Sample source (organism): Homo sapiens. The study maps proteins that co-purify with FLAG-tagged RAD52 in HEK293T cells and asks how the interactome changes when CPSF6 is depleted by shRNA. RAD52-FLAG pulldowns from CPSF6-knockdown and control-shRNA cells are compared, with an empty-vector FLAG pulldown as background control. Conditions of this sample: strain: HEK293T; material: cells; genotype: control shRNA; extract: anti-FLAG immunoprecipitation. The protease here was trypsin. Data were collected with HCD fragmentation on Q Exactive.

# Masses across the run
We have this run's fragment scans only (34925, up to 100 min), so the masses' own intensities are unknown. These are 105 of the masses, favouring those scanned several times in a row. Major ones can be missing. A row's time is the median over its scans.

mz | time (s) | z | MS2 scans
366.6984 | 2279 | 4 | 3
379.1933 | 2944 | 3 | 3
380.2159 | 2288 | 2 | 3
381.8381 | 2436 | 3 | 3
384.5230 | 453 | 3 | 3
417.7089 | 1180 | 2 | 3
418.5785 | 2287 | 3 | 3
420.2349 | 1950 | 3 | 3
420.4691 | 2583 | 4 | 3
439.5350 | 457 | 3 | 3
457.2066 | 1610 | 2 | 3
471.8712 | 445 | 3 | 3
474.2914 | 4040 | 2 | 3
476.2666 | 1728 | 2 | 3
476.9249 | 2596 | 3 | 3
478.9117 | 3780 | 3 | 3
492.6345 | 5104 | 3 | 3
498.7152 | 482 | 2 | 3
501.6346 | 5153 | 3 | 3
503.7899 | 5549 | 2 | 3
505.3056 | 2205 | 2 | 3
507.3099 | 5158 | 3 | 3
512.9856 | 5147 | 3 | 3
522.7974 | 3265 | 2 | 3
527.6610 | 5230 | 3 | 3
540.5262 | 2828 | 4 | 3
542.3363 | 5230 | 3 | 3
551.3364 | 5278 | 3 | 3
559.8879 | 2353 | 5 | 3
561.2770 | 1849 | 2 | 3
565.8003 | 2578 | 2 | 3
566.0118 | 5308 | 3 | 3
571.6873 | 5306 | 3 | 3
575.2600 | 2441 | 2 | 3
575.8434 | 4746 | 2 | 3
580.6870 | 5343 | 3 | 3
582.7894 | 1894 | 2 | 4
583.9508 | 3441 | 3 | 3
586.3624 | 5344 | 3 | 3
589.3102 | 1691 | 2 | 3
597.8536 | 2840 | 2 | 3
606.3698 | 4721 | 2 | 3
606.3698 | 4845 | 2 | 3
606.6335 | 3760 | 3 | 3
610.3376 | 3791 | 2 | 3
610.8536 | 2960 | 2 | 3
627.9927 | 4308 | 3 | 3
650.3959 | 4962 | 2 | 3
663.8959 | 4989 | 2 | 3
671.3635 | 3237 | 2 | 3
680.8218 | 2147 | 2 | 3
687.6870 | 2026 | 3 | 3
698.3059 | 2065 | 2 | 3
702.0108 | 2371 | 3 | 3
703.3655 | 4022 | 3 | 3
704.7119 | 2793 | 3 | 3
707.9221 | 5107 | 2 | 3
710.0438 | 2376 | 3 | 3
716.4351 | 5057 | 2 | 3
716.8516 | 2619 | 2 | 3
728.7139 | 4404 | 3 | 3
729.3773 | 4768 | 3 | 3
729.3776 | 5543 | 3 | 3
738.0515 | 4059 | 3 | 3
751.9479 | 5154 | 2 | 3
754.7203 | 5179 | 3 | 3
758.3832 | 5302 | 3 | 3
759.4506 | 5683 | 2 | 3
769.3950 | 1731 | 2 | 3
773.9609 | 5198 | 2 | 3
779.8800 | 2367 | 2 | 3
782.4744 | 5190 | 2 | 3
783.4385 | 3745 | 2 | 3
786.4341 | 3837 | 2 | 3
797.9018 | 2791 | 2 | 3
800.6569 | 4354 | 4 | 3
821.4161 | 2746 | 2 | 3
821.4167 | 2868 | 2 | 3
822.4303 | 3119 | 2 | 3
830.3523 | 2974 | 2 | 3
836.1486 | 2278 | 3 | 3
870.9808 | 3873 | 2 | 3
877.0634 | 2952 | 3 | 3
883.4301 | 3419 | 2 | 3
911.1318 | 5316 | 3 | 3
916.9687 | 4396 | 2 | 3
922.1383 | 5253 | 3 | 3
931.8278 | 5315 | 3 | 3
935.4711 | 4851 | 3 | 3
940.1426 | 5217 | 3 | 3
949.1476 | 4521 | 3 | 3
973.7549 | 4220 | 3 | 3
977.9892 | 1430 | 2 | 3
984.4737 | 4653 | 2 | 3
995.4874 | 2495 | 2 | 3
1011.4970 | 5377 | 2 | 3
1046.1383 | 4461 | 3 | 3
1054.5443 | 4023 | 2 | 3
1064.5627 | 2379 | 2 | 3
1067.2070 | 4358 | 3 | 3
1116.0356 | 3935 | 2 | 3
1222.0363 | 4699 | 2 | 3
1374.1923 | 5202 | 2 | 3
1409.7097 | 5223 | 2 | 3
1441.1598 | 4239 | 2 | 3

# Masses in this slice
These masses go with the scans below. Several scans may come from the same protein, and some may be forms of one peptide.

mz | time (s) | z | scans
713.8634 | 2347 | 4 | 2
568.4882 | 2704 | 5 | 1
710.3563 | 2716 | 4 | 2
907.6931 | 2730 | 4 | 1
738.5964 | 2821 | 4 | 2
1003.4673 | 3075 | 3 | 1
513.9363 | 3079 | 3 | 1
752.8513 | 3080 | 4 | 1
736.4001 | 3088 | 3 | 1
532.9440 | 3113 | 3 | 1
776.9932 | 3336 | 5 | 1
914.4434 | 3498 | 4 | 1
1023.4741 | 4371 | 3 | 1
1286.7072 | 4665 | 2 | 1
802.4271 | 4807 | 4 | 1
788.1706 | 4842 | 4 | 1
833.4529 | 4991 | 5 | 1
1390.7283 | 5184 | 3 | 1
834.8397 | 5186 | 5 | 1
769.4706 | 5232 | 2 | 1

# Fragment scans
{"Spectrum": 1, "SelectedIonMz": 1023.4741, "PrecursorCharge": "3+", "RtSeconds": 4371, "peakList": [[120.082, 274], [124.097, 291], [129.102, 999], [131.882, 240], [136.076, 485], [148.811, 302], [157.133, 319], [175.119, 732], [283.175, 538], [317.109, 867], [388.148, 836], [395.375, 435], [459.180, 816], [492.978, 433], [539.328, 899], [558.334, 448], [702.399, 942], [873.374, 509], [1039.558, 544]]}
Match: (+57.02)-SGDAAIVDMVPGKPM(+15.99)C(+57.02)VESFSDYPPLGR, 20%; alternatively (+57.02)-SGDAAIVDM(+15.99)VPGKPMC(+57.02)VESFSDYPPLGR, 20%; alternatively something else, 60%
The peaks do not settle the modification site.
From: Elongation factor 1-alpha 1 (EEF1A1, P68104) (or a close relative), if the peptide is right
Ions assigned (top candidate):
m/z 175.119: y1
m/z 539.328: y5
m/z 702.399: y6
m/z 317.109: b3
m/z 388.148: b4
m/z 459.180: b5
m/z 283.175: internal PGK
m/z 120.082: immonium F
m/z 136.076: immonium Y

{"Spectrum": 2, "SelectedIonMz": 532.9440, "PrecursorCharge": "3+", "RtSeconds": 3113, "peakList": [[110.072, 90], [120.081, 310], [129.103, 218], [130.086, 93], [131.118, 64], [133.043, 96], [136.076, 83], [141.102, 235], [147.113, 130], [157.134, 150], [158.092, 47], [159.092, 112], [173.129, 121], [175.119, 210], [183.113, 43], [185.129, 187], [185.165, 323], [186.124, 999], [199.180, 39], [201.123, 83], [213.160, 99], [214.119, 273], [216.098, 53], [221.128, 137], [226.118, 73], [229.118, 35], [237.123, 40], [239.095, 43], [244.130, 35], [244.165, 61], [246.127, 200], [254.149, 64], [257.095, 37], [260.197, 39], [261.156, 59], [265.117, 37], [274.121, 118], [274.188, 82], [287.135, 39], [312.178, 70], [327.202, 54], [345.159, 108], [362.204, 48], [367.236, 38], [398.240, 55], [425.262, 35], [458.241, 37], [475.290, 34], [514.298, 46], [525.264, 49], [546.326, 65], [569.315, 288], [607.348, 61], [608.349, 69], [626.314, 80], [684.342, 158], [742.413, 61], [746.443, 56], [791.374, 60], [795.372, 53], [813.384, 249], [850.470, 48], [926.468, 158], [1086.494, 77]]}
Match: (+57.02)-GVIALC(+57.02)IEDGSIHR, 70%; alternatively something else, 30%
From: Succinate dehydrogenase [ubiquinone] flavoprotein subunit, mitochondrial (SDHA, P31040), if the peptide is right
Ions assigned:
m/z 175.119: y1
m/z 312.178: y2
m/z 425.262: y3
m/z 569.315: y5
m/z 684.342: y6
m/z 813.384: y7
m/z 926.468: y8
m/z 1086.494: y9
m/z 214.119: b2
m/z 327.202: b3
m/z 398.240: b4
m/z 158.092: y1-NH3
m/z 795.372: y7-H2O
m/z 186.124: a2
m/z 345.159: internal ALC(+57.02)
m/z 458.241: internal IALC(+57.02)
m/z 110.072: immonium H
m/z 133.043: immonium C(cam)

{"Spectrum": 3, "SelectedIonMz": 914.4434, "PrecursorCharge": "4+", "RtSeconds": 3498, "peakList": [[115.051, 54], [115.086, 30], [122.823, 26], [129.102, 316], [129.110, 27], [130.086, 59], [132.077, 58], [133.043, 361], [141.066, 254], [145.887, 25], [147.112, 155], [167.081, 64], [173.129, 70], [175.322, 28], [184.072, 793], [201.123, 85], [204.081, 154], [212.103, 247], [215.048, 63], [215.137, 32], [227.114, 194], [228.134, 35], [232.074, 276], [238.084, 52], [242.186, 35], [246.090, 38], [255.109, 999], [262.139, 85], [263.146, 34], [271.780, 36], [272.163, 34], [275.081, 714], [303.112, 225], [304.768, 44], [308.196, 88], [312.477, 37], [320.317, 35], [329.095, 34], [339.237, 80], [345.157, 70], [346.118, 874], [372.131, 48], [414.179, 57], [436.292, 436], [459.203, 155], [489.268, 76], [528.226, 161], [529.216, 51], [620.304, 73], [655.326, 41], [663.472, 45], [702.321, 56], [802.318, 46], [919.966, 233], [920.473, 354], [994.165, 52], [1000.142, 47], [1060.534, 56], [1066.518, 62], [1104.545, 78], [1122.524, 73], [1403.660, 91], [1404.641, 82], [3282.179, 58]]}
Match: (+43.01)-AC(+57.02)ALSIEESC(+57.02)RPGDKVPPIKPNAGEESVMNLDK, 30%; alternatively something else, 70%
From: Succinate dehydrogenase [ubiquinone] flavoprotein subunit, mitochondrial (SDHA, P31040), if the peptide is right
Ions assigned:
m/z 147.112: y1
m/z 262.139: y2
m/z 489.268: y4
m/z 620.304: y5
m/z 1403.660: y13
m/z 702.321: y13++
m/z 919.966: y17++
m/z 115.051: b1
m/z 275.081: b2
m/z 346.118: b3
m/z 459.203: b4
m/z 129.102: y1-H2O
m/z 130.086: y1-NH3
m/z 528.226: b5-H2O
m/z 308.196: internal PPI
m/z 339.237: internal PIK
m/z 345.157: internal C(+57.02)AL
m/z 436.292: internal PPIK
m/z 133.043: immonium C(cam)
m/z 920.473: y17++ isotope

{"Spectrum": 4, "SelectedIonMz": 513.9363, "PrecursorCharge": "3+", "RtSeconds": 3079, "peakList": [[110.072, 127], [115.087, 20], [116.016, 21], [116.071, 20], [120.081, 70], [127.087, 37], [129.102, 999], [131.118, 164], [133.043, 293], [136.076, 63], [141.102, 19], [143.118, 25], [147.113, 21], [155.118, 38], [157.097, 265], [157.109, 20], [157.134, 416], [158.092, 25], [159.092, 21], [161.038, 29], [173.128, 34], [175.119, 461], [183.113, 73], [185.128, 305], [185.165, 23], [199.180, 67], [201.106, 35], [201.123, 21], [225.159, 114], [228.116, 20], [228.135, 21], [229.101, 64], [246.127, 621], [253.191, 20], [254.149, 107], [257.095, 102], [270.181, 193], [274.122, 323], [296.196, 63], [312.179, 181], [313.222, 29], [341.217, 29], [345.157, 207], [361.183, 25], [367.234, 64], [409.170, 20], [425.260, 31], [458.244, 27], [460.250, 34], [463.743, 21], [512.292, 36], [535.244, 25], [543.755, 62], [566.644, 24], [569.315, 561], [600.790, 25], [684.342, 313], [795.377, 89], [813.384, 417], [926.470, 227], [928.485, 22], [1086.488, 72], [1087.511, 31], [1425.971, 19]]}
Match: GVIALC(+57.02)IEDGSIHR, 99%
From: Succinate dehydrogenase [ubiquinone] flavoprotein subunit, mitochondrial (SDHA, P31040)
Ions assigned:
m/z 175.119: y1
m/z 312.179: y2
m/z 425.260: y3
m/z 512.292: y4
m/z 569.315: y5
m/z 684.342: y6
m/z 813.384: y7
m/z 926.470: y8
m/z 463.743: y8++
m/z 1086.488: y9
m/z 543.755: y9++
m/z 157.097: b2
m/z 270.181: b3
m/z 341.217: b4
m/z 157.109: y1-H2O
m/z 158.092: y1-NH3
m/z 795.377: y7-H2O
m/z 535.244: y9-NH3++
m/z 129.102: a2
m/z 313.222: a4
m/z 157.134: internal IA-CO
m/z 173.128: internal SI-CO
m/z 183.113: internal SI-H2O
m/z 185.128: internal IA
m/z 201.123: internal SI
m/z 246.127: internal LC(+57.02)-CO
m/z 274.122: internal LC(+57.02)
m/z 345.157: internal ALC(+57.02)
m/z 458.244: internal IALC(+57.02)
m/z 110.072: immonium H
m/z 133.043: immonium C(cam)

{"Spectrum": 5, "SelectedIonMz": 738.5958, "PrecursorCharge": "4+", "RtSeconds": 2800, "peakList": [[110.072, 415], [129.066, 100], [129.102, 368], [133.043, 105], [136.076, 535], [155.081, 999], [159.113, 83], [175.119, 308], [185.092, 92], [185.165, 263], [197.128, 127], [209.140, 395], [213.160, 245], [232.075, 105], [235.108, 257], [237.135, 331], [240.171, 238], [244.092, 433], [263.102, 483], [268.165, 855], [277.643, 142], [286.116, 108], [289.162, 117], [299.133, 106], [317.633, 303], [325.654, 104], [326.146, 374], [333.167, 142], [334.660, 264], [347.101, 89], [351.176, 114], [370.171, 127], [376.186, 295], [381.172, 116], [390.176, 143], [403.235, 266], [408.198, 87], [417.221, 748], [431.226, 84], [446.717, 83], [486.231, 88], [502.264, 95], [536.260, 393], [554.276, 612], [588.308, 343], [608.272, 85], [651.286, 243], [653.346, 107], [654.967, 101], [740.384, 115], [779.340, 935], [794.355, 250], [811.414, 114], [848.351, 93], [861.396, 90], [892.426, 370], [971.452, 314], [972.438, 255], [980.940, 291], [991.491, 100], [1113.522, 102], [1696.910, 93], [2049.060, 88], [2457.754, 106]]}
Match: HVNGQDQIVPGLYAC(+57.02)GEAAC(+57.02)ASVHGANR, 99%
From: Succinate dehydrogenase [ubiquinone] flavoprotein subunit, mitochondrial (SDHA, P31040)
Ions assigned:
m/z 175.119: y1
m/z 289.162: y2
m/z 417.221: y4
m/z 554.276: y5
m/z 277.643: y5++
m/z 653.346: y6
m/z 740.384: y7
m/z 811.414: y8
m/z 971.452: y9
m/z 486.231: y9++
m/z 1113.522: y11
m/z 980.940: y19++
m/z 237.135: b2
m/z 351.176: b3
m/z 408.198: b4
m/z 536.260: b5
m/z 651.286: b6
m/z 326.146: b6++
m/z 779.340: b7
m/z 390.176: b7++
m/z 892.426: b8
m/z 446.717: b8++
m/z 991.491: b9
m/z 972.438: y19-NH3++
m/z 333.167: b3-H2O
m/z 317.633: b6-NH3++
m/z 381.172: b7-H2O++
m/z 209.140: a2
m/z 129.066: internal GA
m/z 155.081: internal PG
m/z 185.165: internal IV-CO
m/z 197.128: internal VP
m/z 213.160: internal IV
m/z 232.075: internal AC(+57.02)
m/z 235.108: internal YA
m/z 244.092: internal QD
m/z 268.165: internal PGL
m/z 347.101: internal C(+57.02)GE
m/z 431.226: internal PGLY
m/z 502.264: internal PGLYA
m/z 110.072: immonium H
m/z 133.043: immonium C(cam)
m/z 136.076: immonium Y

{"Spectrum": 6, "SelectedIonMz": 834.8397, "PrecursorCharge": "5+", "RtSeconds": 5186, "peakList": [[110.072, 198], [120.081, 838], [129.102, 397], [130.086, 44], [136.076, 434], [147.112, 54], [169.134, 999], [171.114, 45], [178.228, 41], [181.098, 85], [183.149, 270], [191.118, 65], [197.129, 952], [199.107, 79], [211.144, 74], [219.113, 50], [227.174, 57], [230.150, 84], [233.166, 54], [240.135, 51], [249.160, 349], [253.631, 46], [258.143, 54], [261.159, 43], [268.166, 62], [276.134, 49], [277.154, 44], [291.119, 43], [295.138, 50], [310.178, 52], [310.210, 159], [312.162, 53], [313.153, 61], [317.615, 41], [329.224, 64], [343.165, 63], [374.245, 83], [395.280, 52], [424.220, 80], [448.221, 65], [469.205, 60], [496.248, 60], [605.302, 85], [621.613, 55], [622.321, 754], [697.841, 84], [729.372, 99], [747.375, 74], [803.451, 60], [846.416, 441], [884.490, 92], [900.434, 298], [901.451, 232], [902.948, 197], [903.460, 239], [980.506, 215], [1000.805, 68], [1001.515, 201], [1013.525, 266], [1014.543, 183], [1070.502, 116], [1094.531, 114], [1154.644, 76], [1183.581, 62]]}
Match: LPGISETAMIFAGVDVTKEPIPVLPTVHYNMGGIPTNYK, 90%
From: Succinate dehydrogenase [ubiquinone] flavoprotein subunit, mitochondrial (SDHA, P31040)
Ions assigned:
m/z 147.112: y1
m/z 310.178: y2
m/z 424.220: y3
m/z 622.321: y5
m/z 980.506: y9
m/z 1094.531: y10
m/z 697.841: y12++
m/z 747.375: y13++
m/z 846.416: y15++
m/z 902.948: y16++
m/z 211.144: b2
m/z 268.166: b3
m/z 900.434: b9
m/z 1013.525: b10
m/z 129.102: y1-H2O
m/z 130.086: y1-NH3
m/z 605.302: y5-NH3
m/z 183.149: a2
m/z 169.134: internal PV-CO
m/z 171.114: internal GI
m/z 181.098: internal PT-H2O
m/z 191.118: internal FA-CO
m/z 197.129: internal PV
m/z 199.107: internal PT
m/z 219.113: internal FA
m/z 230.150: internal TK
m/z 233.166: internal IF-CO
m/z 240.135: internal KE-H2O
m/z 258.143: internal KE
m/z 261.159: internal IF
m/z 276.134: internal FAG
m/z 313.153: internal PTN
m/z 343.165: internal AGVD
m/z 110.072: immonium H
m/z 120.081: immonium F
m/z 136.076: immonium Y

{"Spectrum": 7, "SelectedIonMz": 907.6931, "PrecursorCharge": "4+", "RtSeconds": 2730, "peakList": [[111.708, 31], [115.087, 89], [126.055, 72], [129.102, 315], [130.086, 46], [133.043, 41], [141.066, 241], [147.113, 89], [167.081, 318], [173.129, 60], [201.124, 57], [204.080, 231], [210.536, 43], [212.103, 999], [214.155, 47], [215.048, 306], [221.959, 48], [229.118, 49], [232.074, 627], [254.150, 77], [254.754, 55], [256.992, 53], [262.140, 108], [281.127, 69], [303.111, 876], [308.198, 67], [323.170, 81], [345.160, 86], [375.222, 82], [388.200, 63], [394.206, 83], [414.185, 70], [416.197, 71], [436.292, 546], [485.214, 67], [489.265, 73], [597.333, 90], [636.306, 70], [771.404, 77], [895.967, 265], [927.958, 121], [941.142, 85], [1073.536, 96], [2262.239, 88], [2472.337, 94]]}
Match: AC(+57.02)ALSIEESC(+57.02)RPGDKVPPIKPNAGEESVM(+15.99)NLDK, 90%
From: Succinate dehydrogenase [ubiquinone] flavoprotein subunit, mitochondrial (SDHA, P31040)
Ions assigned:
m/z 147.113: y1
m/z 262.140: y2
m/z 375.222: y3
m/z 489.265: y4
m/z 636.306: y5
m/z 927.958: y17++
m/z 232.074: b2
m/z 303.111: b3
m/z 416.197: b4
m/z 129.102: y1-H2O
m/z 130.086: y1-NH3
m/z 895.967: y17-CH4SO++
m/z 485.214: b5-H2O
m/z 204.080: a2
m/z 388.200: a4
m/z 308.198: internal PPI
m/z 345.160: internal C(+57.02)AL
m/z 436.292: internal PPIK
m/z 133.043: immonium C(cam)

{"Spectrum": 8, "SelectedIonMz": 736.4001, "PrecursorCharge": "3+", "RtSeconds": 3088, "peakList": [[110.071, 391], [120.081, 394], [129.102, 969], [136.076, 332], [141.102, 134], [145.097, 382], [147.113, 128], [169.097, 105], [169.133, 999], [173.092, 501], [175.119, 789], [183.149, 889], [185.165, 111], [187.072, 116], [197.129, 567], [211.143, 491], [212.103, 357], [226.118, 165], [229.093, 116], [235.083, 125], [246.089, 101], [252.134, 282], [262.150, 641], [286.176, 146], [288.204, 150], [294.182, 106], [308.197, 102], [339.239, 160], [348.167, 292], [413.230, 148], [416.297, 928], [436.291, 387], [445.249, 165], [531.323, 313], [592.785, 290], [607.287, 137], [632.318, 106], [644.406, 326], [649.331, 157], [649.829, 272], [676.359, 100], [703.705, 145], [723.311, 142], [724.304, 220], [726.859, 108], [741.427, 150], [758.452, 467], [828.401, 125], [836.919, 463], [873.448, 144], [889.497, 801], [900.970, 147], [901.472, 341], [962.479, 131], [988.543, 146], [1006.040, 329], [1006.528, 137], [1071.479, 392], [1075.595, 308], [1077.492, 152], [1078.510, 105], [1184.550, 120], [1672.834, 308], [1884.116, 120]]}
Match: VPPIKPNAGEESVMNLDKLR, 99%
From: Succinate dehydrogenase [ubiquinone] flavoprotein subunit, mitochondrial (SDHA, P31040)
Ions assigned:
m/z 175.119: y1
m/z 288.204: y2
m/z 416.297: y3
m/z 531.323: y4
m/z 644.406: y5
m/z 758.452: y6
m/z 889.497: y7
m/z 445.249: y7++
m/z 1075.595: y9
m/z 1672.834: y15
m/z 836.919: y15++
m/z 900.970: y16++
m/z 1006.040: y18++
m/z 197.129: b2
m/z 294.182: b3
m/z 741.427: y6-NH3
m/z 828.401: y15-NH3++
m/z 308.197: b6-NH3++
m/z 169.133: a2
m/z 183.149: internal PI-CO
m/z 187.072: internal GE
m/z 211.143: internal PI
m/z 212.103: internal PN
m/z 246.089: internal MN
m/z 339.239: internal PIK
m/z 436.291: internal PPIK

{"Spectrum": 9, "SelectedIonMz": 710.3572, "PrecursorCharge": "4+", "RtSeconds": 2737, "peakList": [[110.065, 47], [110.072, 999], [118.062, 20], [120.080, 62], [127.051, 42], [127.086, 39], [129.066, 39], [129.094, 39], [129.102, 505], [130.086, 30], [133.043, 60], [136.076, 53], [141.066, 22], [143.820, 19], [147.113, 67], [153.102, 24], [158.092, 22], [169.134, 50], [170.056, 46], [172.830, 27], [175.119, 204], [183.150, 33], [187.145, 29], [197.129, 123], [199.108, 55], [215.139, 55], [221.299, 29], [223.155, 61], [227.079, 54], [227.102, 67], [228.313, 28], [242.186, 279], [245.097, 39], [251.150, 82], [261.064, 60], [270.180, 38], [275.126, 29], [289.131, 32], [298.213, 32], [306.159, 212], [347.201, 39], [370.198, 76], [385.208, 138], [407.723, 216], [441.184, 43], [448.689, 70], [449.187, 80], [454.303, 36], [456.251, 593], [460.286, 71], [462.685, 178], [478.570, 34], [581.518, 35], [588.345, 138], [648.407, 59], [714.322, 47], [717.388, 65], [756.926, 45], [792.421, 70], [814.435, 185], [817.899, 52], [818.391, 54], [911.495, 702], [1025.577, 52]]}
Match: (+43.01)-GC(+57.02)GPEKDHVYLQLHHLPPEQLATR, 40%; alternatively something else, 60%
From: Succinate dehydrogenase [ubiquinone] flavoprotein subunit, mitochondrial (SDHA, P31040), if the peptide is right
Ions assigned:
m/z 175.119: y1
m/z 347.201: y3
m/z 460.286: y4
m/z 588.345: y5
m/z 717.388: y6
m/z 814.435: y7
m/z 407.723: y7++
m/z 911.495: y8
m/z 456.251: y8++
m/z 261.064: b2
m/z 462.685: b8++
m/z 714.322: b12++
m/z 158.092: y1-NH3
m/z 199.108: internal PE-CO
m/z 223.155: internal LH-CO
m/z 227.102: internal PE
m/z 251.150: internal LH
m/z 275.126: internal HH
m/z 110.072: immonium H
m/z 133.043: immonium C(cam)
m/z 136.076: immonium Y

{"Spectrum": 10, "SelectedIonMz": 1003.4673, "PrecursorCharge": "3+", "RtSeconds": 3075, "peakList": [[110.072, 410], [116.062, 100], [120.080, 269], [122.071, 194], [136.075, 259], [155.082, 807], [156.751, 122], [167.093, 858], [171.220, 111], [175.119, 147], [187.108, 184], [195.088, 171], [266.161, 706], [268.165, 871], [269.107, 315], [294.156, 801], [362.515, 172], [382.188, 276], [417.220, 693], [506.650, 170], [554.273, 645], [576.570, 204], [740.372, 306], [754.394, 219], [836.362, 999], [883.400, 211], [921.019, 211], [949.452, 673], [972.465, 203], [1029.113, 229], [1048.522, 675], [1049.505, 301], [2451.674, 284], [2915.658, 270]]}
Match: (+57.02)-HVNGQDQIVPGLYAC(+57.02)GEAAC(+57.02)ASVHGANR, 30%; alternatively H(+57.02)VNGQDQIVPGLYAC(+57.02)GEAAC(+57.02)ASVHGANR, 10%; alternatively something else, 60%
The peaks do not settle the modification site.
From: Succinate dehydrogenase [ubiquinone] flavoprotein subunit, mitochondrial (SDHA, P31040), if the peptide is right
Ions assigned (top candidate):
m/z 175.119: y1
m/z 417.220: y4
m/z 554.273: y5
m/z 740.372: y7
m/z 195.088: b1
m/z 294.156: b2
m/z 836.362: b7
m/z 949.452: b8
m/z 1048.522: b9
m/z 167.093: a1
m/z 266.161: a2
m/z 155.082: internal PG
m/z 187.108: internal SV
m/z 268.165: internal PGL
m/z 110.072: immonium H
m/z 136.075: immonium Y

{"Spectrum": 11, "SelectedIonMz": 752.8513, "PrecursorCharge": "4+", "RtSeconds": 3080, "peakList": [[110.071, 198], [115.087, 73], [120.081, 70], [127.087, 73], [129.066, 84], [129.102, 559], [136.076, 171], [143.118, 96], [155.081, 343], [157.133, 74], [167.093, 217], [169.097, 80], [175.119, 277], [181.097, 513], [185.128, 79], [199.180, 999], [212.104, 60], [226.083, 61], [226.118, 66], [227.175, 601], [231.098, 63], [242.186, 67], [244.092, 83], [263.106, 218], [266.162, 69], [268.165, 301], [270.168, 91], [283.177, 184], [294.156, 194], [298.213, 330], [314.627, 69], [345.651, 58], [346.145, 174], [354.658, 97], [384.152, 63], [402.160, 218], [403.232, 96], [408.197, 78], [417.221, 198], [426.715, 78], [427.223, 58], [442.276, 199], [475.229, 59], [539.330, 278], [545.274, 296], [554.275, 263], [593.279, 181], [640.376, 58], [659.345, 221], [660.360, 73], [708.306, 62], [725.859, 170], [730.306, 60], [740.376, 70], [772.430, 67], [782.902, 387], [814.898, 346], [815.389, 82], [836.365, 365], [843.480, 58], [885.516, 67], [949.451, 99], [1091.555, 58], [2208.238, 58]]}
Match: (+57.02)-HVNGQDQIVPGLYAC(+57.02)GEAAC(+57.02)ASVHGANR, 30%; alternatively H(+57.02)VNGQDQIVPGLYAC(+57.02)GEAAC(+57.02)ASVHGANR, 5%; alternatively something else, 65%
The peaks do not settle the modification site.
From: Succinate dehydrogenase [ubiquinone] flavoprotein subunit, mitochondrial (SDHA, P31040), if the peptide is right
Ions assigned (top candidate):
m/z 175.119: y1
m/z 417.221: y4
m/z 554.275: y5
m/z 740.376: y7
m/z 730.306: y14++
m/z 294.156: b2
m/z 408.197: b3
m/z 593.279: b5
m/z 708.306: b6
m/z 354.658: b6++
m/z 836.365: b7
m/z 949.451: b8
m/z 475.229: b8++
m/z 345.651: b6-H2O++
m/z 346.145: b6-NH3++
m/z 167.093: a1
m/z 266.162: a2
m/z 268.165: internal PGL
m/z 110.071: immonium H
m/z 136.076: immonium Y

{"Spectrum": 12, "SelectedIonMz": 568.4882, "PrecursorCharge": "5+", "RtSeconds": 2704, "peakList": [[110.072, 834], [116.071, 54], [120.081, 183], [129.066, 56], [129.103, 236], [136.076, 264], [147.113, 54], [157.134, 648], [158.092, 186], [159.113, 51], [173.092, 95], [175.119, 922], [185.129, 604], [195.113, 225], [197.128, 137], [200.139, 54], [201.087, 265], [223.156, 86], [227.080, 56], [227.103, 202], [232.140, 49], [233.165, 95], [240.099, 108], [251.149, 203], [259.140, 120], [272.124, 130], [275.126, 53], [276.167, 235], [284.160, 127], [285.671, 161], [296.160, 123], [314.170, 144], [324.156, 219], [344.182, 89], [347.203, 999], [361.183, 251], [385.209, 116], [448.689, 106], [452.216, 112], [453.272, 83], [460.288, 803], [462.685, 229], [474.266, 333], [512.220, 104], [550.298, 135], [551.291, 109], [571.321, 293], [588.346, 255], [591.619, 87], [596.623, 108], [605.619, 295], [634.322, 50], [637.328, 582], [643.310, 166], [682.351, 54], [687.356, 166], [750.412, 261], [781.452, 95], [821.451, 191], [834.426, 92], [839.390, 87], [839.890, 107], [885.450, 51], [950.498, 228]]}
Match: (+43.01)-GC(+57.02)GPEKDHVYLQLHHLPPEQLATR, 35%; alternatively something else, 65%
From: Succinate dehydrogenase [ubiquinone] flavoprotein subunit, mitochondrial (SDHA, P31040), if the peptide is right
Ions assigned:
m/z 175.119: y1
m/z 276.167: y2
m/z 347.203: y3
m/z 460.288: y4
m/z 588.346: y5
m/z 462.685: b8++
m/z 512.220: b9++
m/z 839.390: b14++
m/z 605.619: b15+++
m/z 643.310: b16+++
m/z 158.092: y1-NH3
m/z 259.140: y2-NH3
m/z 571.321: y5-NH3
m/z 285.671: y5-H2O++
m/z 157.134: internal LA-CO
m/z 173.092: internal AT
m/z 185.129: internal LA
m/z 195.113: internal PP
m/z 223.156: internal LH-CO
m/z 227.103: internal PE
m/z 251.149: internal LH
m/z 275.126: internal HH
m/z 324.156: internal PPE
m/z 452.216: internal PPEQ
m/z 110.072: immonium H
m/z 136.076: immonium Y
m/z 839.890: b14++ isotope

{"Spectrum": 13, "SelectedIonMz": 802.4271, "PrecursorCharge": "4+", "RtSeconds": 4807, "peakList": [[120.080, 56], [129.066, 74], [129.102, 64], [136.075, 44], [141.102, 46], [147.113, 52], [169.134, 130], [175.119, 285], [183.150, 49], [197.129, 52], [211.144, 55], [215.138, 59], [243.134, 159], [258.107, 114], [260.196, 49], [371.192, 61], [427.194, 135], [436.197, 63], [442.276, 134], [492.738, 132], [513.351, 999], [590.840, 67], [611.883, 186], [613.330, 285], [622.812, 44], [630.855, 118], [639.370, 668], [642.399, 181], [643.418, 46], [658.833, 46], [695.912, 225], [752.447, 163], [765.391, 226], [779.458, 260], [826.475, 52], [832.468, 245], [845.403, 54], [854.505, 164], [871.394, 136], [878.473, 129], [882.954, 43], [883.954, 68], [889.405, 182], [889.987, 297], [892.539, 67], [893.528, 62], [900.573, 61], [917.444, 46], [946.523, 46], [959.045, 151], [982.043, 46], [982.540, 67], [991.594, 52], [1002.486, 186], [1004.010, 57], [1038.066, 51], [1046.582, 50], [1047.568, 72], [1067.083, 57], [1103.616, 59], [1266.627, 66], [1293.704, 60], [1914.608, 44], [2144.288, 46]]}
Match: KD(+57.02)GNASGTTLLEALDC(+57.02)ILPPTRPTDKPLR, 40%; alternatively (+57.02)-KDGNASGTTLLEALDC(+57.02)ILPPTRPTDKPLR, 25%; alternatively K(+57.02)DGNASGTTLLEALDC(+57.02)ILPPTRPTDKPLR, 5%; alternatively something else, 30%
The peaks do not settle the modification site.
From: Elongation factor 1-alpha 1 (EEF1A1, P68104) (or a close relative), if the peptide is right
Ions assigned (top candidate):
m/z 175.119: y1
m/z 513.351: y4
m/z 826.475: y7
m/z 590.840: y10++
m/z 639.370: y11++
m/z 695.912: y12++
m/z 752.447: y13++
m/z 832.468: y14++
m/z 889.987: y15++
m/z 946.523: y16++
m/z 982.043: y17++
m/z 889.405: b9
m/z 1002.486: b10
m/z 622.812: b12++
m/z 630.855: y11-NH3++
m/z 871.394: b9-H2O
m/z 436.197: b9-H2O++
m/z 492.738: b10-H2O++
m/z 183.150: internal LP-CO
m/z 197.129: internal TL-H2O
m/z 211.144: internal LP
m/z 215.138: internal TL
m/z 243.134: internal LE
m/z 982.540: y17++ isotope

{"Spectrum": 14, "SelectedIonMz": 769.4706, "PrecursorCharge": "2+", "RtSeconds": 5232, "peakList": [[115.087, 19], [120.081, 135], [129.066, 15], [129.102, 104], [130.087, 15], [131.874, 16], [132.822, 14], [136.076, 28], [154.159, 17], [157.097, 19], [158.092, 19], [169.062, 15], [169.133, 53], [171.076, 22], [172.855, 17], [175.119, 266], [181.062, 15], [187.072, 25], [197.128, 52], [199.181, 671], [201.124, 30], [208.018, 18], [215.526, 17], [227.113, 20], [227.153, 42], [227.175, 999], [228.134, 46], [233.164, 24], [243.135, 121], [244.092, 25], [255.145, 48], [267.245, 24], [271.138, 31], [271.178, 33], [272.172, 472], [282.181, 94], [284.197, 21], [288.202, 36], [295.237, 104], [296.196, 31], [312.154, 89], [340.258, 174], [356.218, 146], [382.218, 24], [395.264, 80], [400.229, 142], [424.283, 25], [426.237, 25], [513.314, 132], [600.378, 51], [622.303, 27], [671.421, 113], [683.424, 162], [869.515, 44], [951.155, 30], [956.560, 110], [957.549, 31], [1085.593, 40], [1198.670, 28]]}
Match: LLLLESVSGLLQPR, 99%
From: Proline-, glutamic acid- and leucine-rich protein 1 (PELP1, Q8IZL8)
Ions assigned:
m/z 175.119: y1
m/z 272.172: y2
m/z 400.229: y3
m/z 513.314: y4
m/z 683.424: y6
m/z 869.515: y8
m/z 956.560: y9
m/z 1085.593: y10
m/z 1198.670: y11
m/z 227.175: b2
m/z 340.258: b3
m/z 158.092: y1-NH3
m/z 255.145: y2-NH3
m/z 382.218: y3-H2O
m/z 199.181: a2
m/z 243.135: internal LE
m/z 284.197: internal GLL
m/z 356.218: internal LLE

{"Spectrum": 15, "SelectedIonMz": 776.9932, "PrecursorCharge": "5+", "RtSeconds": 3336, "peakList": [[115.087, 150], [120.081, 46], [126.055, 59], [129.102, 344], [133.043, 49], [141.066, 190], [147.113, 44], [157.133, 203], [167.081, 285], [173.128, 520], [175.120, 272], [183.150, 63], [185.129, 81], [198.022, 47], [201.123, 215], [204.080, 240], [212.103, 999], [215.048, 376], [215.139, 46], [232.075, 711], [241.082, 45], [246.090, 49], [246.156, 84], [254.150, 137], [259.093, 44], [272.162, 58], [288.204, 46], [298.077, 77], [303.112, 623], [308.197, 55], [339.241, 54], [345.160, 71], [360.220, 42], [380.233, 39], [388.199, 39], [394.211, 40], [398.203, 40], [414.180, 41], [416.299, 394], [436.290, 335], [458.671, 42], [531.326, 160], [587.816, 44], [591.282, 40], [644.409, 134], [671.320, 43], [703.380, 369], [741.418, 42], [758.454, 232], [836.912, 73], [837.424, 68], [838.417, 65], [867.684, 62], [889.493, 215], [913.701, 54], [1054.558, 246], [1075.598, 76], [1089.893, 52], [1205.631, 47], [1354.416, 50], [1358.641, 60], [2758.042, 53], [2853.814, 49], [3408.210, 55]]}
Against scan 8, the neutral mass is about 1673.75 Da heavier. The peaks in common include that scan's y1, y2, y3, y4, y5, y6, y7 and y9.
Match: AC(+57.02)ALSIEESC(+57.02)RPGDKVPPIKPNAGEESVMNLDKLR, 90%
From: Succinate dehydrogenase [ubiquinone] flavoprotein subunit, mitochondrial (SDHA, P31040)
Ions assigned:
m/z 175.120: y1
m/z 288.204: y2
m/z 416.299: y3
m/z 531.326: y4
m/z 644.409: y5
m/z 758.454: y6
m/z 889.493: y7
m/z 1075.598: y9
m/z 1054.558: y19++
m/z 703.380: y19+++
m/z 232.075: b2
m/z 303.112: b3
m/z 204.080: a2
m/z 254.150: internal ALS-H2O
m/z 272.162: internal ALS
m/z 308.197: internal PPI
m/z 339.241: internal PIK
m/z 345.160: internal C(+57.02)AL
m/z 398.203: internal PGDK
m/z 436.290: internal PPIK
m/z 133.043: immonium C(cam)

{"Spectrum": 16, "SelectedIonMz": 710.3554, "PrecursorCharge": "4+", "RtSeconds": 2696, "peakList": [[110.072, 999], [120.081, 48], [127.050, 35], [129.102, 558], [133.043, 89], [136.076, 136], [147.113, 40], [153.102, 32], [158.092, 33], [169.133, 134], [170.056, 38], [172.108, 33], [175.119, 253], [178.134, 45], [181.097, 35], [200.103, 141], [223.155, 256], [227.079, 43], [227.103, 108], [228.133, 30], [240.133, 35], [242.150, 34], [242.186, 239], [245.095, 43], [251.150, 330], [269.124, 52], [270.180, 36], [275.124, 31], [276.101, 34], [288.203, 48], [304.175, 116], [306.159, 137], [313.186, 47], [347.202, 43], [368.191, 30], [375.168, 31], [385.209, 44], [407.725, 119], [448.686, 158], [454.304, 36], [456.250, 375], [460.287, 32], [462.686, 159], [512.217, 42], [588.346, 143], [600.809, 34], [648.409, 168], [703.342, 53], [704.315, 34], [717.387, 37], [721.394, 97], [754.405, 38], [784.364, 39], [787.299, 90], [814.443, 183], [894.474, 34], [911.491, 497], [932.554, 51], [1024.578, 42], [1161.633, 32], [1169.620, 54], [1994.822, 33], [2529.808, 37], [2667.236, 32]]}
Match: (+43.01)-GC(+57.02)GPEKDHVYLQLHHLPPEQLATR, 80%; alternatively GC(+57.02)GPEK(+43.01)DHVYLQLHHLPPEQLATR, 5%
The peaks do not settle the modification site.
From: Succinate dehydrogenase [ubiquinone] flavoprotein subunit, mitochondrial (SDHA, P31040)
Ions assigned (top candidate):
m/z 175.119: y1
m/z 347.202: y3
m/z 460.287: y4
m/z 588.346: y5
m/z 717.387: y6
m/z 814.443: y7
m/z 407.725: y7++
m/z 911.491: y8
m/z 456.250: y8++
m/z 1024.578: y9
m/z 1161.633: y10
m/z 787.299: b7
m/z 462.686: b8++
m/z 512.217: b9++
m/z 158.092: y1-NH3
m/z 894.474: y8-NH3
m/z 223.155: internal LH-CO
m/z 227.103: internal PE
m/z 242.150: internal LQ
m/z 251.150: internal LH
m/z 275.124: internal HH
m/z 313.186: internal QLA
m/z 110.072: immonium H
m/z 133.043: immonium C(cam)
m/z 136.076: immonium Y

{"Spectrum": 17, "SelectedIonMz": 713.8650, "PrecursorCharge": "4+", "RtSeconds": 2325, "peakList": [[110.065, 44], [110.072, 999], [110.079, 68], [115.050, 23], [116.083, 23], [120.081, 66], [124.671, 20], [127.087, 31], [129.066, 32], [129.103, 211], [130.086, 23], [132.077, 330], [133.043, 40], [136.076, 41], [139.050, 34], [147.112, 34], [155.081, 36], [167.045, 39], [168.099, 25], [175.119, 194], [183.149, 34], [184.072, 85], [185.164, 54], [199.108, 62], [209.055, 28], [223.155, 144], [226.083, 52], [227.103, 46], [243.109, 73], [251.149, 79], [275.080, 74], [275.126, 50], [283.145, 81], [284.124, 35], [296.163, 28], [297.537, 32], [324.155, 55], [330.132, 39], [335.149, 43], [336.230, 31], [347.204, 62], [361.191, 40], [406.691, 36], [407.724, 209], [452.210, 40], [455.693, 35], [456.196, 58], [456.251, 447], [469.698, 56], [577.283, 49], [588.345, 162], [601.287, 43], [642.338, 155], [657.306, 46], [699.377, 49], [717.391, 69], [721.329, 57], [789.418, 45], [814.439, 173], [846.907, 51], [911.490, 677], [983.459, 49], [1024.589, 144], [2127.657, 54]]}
Match: (+57.02)-GC(+57.02)GPEKDHVYLQLHHLPPEQLATR, 80%; alternatively something else, 20%
From: Succinate dehydrogenase [ubiquinone] flavoprotein subunit, mitochondrial (SDHA, P31040), if the peptide is right
Ions assigned:
m/z 175.119: y1
m/z 347.204: y3
m/z 588.345: y5
m/z 717.391: y6
m/z 814.439: y7
m/z 407.724: y7++
m/z 911.490: y8
m/z 456.251: y8++
m/z 115.050: b1
m/z 275.080: b2
m/z 657.306: b11++
m/z 721.329: b12++
m/z 699.377: y6-H2O
m/z 127.087: internal GP-CO
m/z 155.081: internal GP
m/z 199.108: internal PE-CO
m/z 223.155: internal LH-CO
m/z 227.103: internal PE
m/z 251.149: internal LH
m/z 275.126: internal HH
m/z 284.124: internal GPE
m/z 324.155: internal PPE
m/z 452.210: internal PPEQ
m/z 110.072: immonium H
m/z 133.043: immonium C(cam)
m/z 136.076: immonium Y

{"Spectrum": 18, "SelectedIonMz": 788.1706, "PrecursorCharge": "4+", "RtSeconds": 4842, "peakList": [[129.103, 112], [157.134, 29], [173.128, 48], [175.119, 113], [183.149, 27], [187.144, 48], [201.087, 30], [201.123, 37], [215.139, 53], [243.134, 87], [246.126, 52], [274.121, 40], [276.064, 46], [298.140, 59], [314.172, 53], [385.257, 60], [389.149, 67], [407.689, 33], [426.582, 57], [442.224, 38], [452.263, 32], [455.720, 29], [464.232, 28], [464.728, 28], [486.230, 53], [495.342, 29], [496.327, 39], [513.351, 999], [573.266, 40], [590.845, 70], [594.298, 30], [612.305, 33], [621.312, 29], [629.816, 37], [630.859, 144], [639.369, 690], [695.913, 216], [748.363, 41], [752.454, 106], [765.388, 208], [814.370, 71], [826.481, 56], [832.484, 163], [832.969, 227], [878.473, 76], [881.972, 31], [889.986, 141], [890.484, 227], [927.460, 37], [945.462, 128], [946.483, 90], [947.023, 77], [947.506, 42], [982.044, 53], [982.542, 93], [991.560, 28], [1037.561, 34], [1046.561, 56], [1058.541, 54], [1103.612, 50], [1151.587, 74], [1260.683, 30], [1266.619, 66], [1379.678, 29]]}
Match: KDGNASGTTLLEALDC(+57.02)ILPPTRPTDKPLR, 99%
From: Elongation factor 1-alpha 1 (EEF1A1, P68104) (or a close relative)
Ions assigned:
m/z 175.119: y1
m/z 385.257: y3
m/z 513.351: y4
m/z 826.481: y7
m/z 590.845: y10++
m/z 639.369: y11++
m/z 426.582: y11+++
m/z 695.913: y12++
m/z 752.454: y13++
m/z 889.986: y15++
m/z 982.044: y17++
m/z 1046.561: y18++
m/z 1260.683: y22++
m/z 486.230: b5
m/z 573.266: b6
m/z 945.462: b10
m/z 1058.541: b11
m/z 594.298: b12++
m/z 629.816: b13++
m/z 495.342: y4-H2O
m/z 496.327: y4-NH3
m/z 630.859: y11-NH3++
m/z 1037.561: y18-H2O++
m/z 814.370: b9-H2O
m/z 407.689: b9-H2O++
m/z 927.460: b10-H2O
m/z 464.232: b10-H2O++
m/z 187.144: internal TL-CO
m/z 201.087: internal EA
m/z 215.139: internal TL
m/z 243.134: internal LE
m/z 246.126: internal C(+57.02)I-CO
m/z 274.121: internal C(+57.02)I
m/z 276.064: internal DC(+57.02)
m/z 314.172: internal LEA
m/z 389.149: internal LDC(+57.02)
m/z 452.263: internal PPTR
m/z 890.484: y15++ isotope
m/z 982.542: y17++ isotope

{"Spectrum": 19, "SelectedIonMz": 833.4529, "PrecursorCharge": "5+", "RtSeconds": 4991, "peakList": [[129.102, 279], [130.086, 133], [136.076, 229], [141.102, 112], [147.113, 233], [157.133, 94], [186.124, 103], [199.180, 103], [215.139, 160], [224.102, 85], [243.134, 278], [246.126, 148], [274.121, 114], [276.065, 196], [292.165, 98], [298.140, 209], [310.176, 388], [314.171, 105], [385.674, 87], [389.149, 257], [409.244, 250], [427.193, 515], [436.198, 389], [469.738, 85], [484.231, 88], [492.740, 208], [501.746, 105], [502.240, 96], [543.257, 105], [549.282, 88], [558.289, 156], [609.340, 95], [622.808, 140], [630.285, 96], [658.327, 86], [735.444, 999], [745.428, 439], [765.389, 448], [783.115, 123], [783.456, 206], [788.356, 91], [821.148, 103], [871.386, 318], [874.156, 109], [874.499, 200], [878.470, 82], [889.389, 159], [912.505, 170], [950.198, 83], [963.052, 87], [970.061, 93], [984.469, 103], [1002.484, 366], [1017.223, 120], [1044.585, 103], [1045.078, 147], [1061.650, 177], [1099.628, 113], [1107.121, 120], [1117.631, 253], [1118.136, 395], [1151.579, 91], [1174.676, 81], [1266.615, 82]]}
Match: (+57.02)-KDGNASGTTLLEALDC(+57.02)ILPPTRPTDKPLRLPLQDVYK, 50%; alternatively K(+57.02)DGNASGTTLLEALDC(+57.02)ILPPTRPTDKPLRLPLQDVYK, 25%; alternatively KD(+57.02)GNASGTTLLEALDC(+57.02)ILPPTRPTDKPLRLPLQDVYK, 5%; alternatively something else, 20%
The peaks do not settle the modification site.
From: Elongation factor 1-alpha 1 (EEF1A1, P68104) (or a close relative), if the peptide is right
Ions assigned (top candidate):
m/z 147.113: y1
m/z 310.176: y2
m/z 409.244: y3
m/z 735.444: y12++
m/z 970.061: y16++
m/z 1117.631: y19++
m/z 745.428: y19+++
m/z 783.115: y20+++
m/z 874.156: y22+++
m/z 912.505: y23+++
m/z 950.198: y24+++
m/z 186.124: b1
m/z 543.257: b5
m/z 630.285: b6
m/z 788.356: b8
m/z 1002.484: b10
m/z 501.746: b10++
m/z 558.289: b11++
m/z 622.808: b12++
m/z 658.327: b13++
m/z 129.102: y1-H2O
m/z 130.086: y1-NH3
m/z 292.165: y2-H2O
m/z 385.674: b8-H2O++
m/z 871.386: b9-H2O
m/z 436.198: b9-H2O++
m/z 984.469: b10-H2O
m/z 492.740: b10-H2O++
m/z 549.282: b11-H2O++
m/z 215.139: internal TL
m/z 243.134: internal LE
m/z 246.126: internal C(+57.02)I-CO
m/z 274.121: internal C(+57.02)I
m/z 276.065: internal DC(+57.02)
m/z 314.171: internal LEA
m/z 389.149: internal LDC(+57.02)
m/z 136.076: immonium Y
m/z 783.456: y20+++ isotope
m/z 1118.136: y19++ isotope

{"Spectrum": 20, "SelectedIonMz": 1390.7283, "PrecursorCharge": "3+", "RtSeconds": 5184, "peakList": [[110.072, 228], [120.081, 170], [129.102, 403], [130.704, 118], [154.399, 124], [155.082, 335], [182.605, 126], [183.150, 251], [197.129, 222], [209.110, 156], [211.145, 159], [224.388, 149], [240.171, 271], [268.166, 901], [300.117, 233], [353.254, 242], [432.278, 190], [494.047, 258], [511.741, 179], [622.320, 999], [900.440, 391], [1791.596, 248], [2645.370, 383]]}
The same neutral mass as scan 6, at another charge and at about the same time. Shared peaks include that scan's b2, b3, b9 and y5.
Match: LPGISETAMIFAGVDVTKEPIPVLPTVHYNMGGIPTNYK, 60%; alternatively something else, 40%
From: Succinate dehydrogenase [ubiquinone] flavoprotein subunit, mitochondrial (SDHA, P31040), if the peptide is right
Ions assigned:
m/z 622.320: y5
m/z 211.145: b2
m/z 268.166: b3
m/z 900.440: b9
m/z 129.102: y1-H2O
m/z 183.150: a2
m/z 240.171: a3
m/z 155.082: internal PG
m/z 197.129: internal PV
m/z 110.072: immonium H
m/z 120.081: immonium F

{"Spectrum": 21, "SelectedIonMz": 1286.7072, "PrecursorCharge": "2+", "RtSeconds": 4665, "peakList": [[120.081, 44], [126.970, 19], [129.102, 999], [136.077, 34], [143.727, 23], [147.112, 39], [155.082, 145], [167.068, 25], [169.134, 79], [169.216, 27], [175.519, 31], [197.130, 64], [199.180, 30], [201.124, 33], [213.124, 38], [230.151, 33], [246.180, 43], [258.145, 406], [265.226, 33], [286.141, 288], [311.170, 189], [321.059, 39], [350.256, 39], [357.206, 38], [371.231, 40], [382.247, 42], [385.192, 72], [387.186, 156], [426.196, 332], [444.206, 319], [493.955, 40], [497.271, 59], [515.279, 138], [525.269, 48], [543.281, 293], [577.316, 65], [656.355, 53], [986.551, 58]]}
Match: (+57.02)-VETGVLKPGMVVTFAPVNVTTEVK, 40%; alternatively something else, 60%
From: Elongation factor 1-alpha 1 (EEF1A1, P68104) (or a close relative), if the peptide is right
Ions assigned:
m/z 147.112: y1
m/z 246.180: y2
m/z 577.316: y5
m/z 986.551: y9
m/z 286.141: b2
m/z 387.186: b3
m/z 444.206: b4
m/z 543.281: b5
m/z 656.355: b6
m/z 357.206: y3-H2O
m/z 426.196: b4-H2O
m/z 525.269: b5-H2O
m/z 129.102: a1
m/z 258.145: a2
m/z 515.279: a5
m/z 155.082: internal PG
m/z 169.134: internal PV-CO
m/z 197.130: internal PV
m/z 201.124: internal VT
m/z 311.170: internal PVN
m/z 371.231: internal TGVL
m/z 385.192: internal PGMV
m/z 120.081: immonium F

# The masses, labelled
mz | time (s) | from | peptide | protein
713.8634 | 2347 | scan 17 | (+57.02)-GC(+57.02)GPEKDHVYLQLHHLPPEQLATR (uncertain) | SDHA, if the peptide is right
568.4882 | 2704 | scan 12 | (+43.01)-GC(+57.02)GPEKDHVYLQLHHLPPEQLATR (only a guess) | SDHA, if the peptide is right
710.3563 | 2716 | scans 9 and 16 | (+43.01)-GC(+57.02)GPEKDHVYLQLHHLPPEQLATR (site uncertain) | SDHA
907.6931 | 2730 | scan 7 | AC(+57.02)ALSIEESC(+57.02)RPGDKVPPIKPNAGEESVM(+15.99)NLDK | SDHA
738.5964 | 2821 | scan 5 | HVNGQDQIVPGLYAC(+57.02)GEAAC(+57.02)ASVHGANR | SDHA
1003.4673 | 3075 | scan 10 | (+57.02)-HVNGQDQIVPGLYAC(+57.02)GEAAC(+57.02)ASVHGANR (only a guess) | SDHA, if the peptide is right
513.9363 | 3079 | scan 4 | GVIALC(+57.02)IEDGSIHR | SDHA
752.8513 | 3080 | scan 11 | (+57.02)-HVNGQDQIVPGLYAC(+57.02)GEAAC(+57.02)ASVHGANR (only a guess) | SDHA, if the peptide is right
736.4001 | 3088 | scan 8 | VPPIKPNAGEESVMNLDKLR | SDHA
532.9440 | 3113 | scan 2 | (+57.02)-GVIALC(+57.02)IEDGSIHR (uncertain) | SDHA, if the peptide is right
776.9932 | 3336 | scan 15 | AC(+57.02)ALSIEESC(+57.02)RPGDKVPPIKPNAGEESVMNLDKLR | SDHA
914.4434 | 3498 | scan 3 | (+43.01)-AC(+57.02)ALSIEESC(+57.02)RPGDKVPPIKPNAGEESVMNLDK (only a guess) | SDHA, if the peptide is right
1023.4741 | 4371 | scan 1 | (+57.02)-SGDAAIVDMVPGKPM(+15.99)C(+57.02)VESFSDYPPLGR (only a guess) | EEF1A1 (or a close relative), if the peptide is right
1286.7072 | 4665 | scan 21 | (+57.02)-VETGVLKPGMVVTFAPVNVTTEVK (only a guess) | EEF1A1 (or a close relative), if the peptide is right
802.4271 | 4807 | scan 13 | KD(+57.02)GNASGTTLLEALDC(+57.02)ILPPTRPTDKPLR (only a guess) | EEF1A1 (or a close relative), if the peptide is right
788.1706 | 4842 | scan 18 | KDGNASGTTLLEALDC(+57.02)ILPPTRPTDKPLR | EEF1A1 (or a close relative)
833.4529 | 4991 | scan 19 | (+57.02)-KDGNASGTTLLEALDC(+57.02)ILPPTRPTDKPLRLPLQDVYK (only a guess) | EEF1A1 (or a close relative), if the peptide is right
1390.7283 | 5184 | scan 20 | LPGISETAMIFAGVDVTKEPIPVLPTVHYNMGGIPTNYK (uncertain) | SDHA, if the peptide is right
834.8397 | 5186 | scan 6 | LPGISETAMIFAGVDVTKEPIPVLPTVHYNMGGIPTNYK | SDHA
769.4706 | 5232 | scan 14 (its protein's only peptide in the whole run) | LLLLESVSGLLQPR | PELP1 (rests on one peptide)

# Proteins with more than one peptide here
- Scans 4, 5, 6, 7, 8, 15 and 16: 7 peptides of Succinate dehydrogenase [ubiquinone] flavoprotein subunit, mitochondrial (SDHA, P31040). These scans cover residues 233-246, 356-418, 424-451 and 466-500 of its 664 residues. Scans 2, 3, 9, 10, 11, 12, 17 and 20 may belong here too.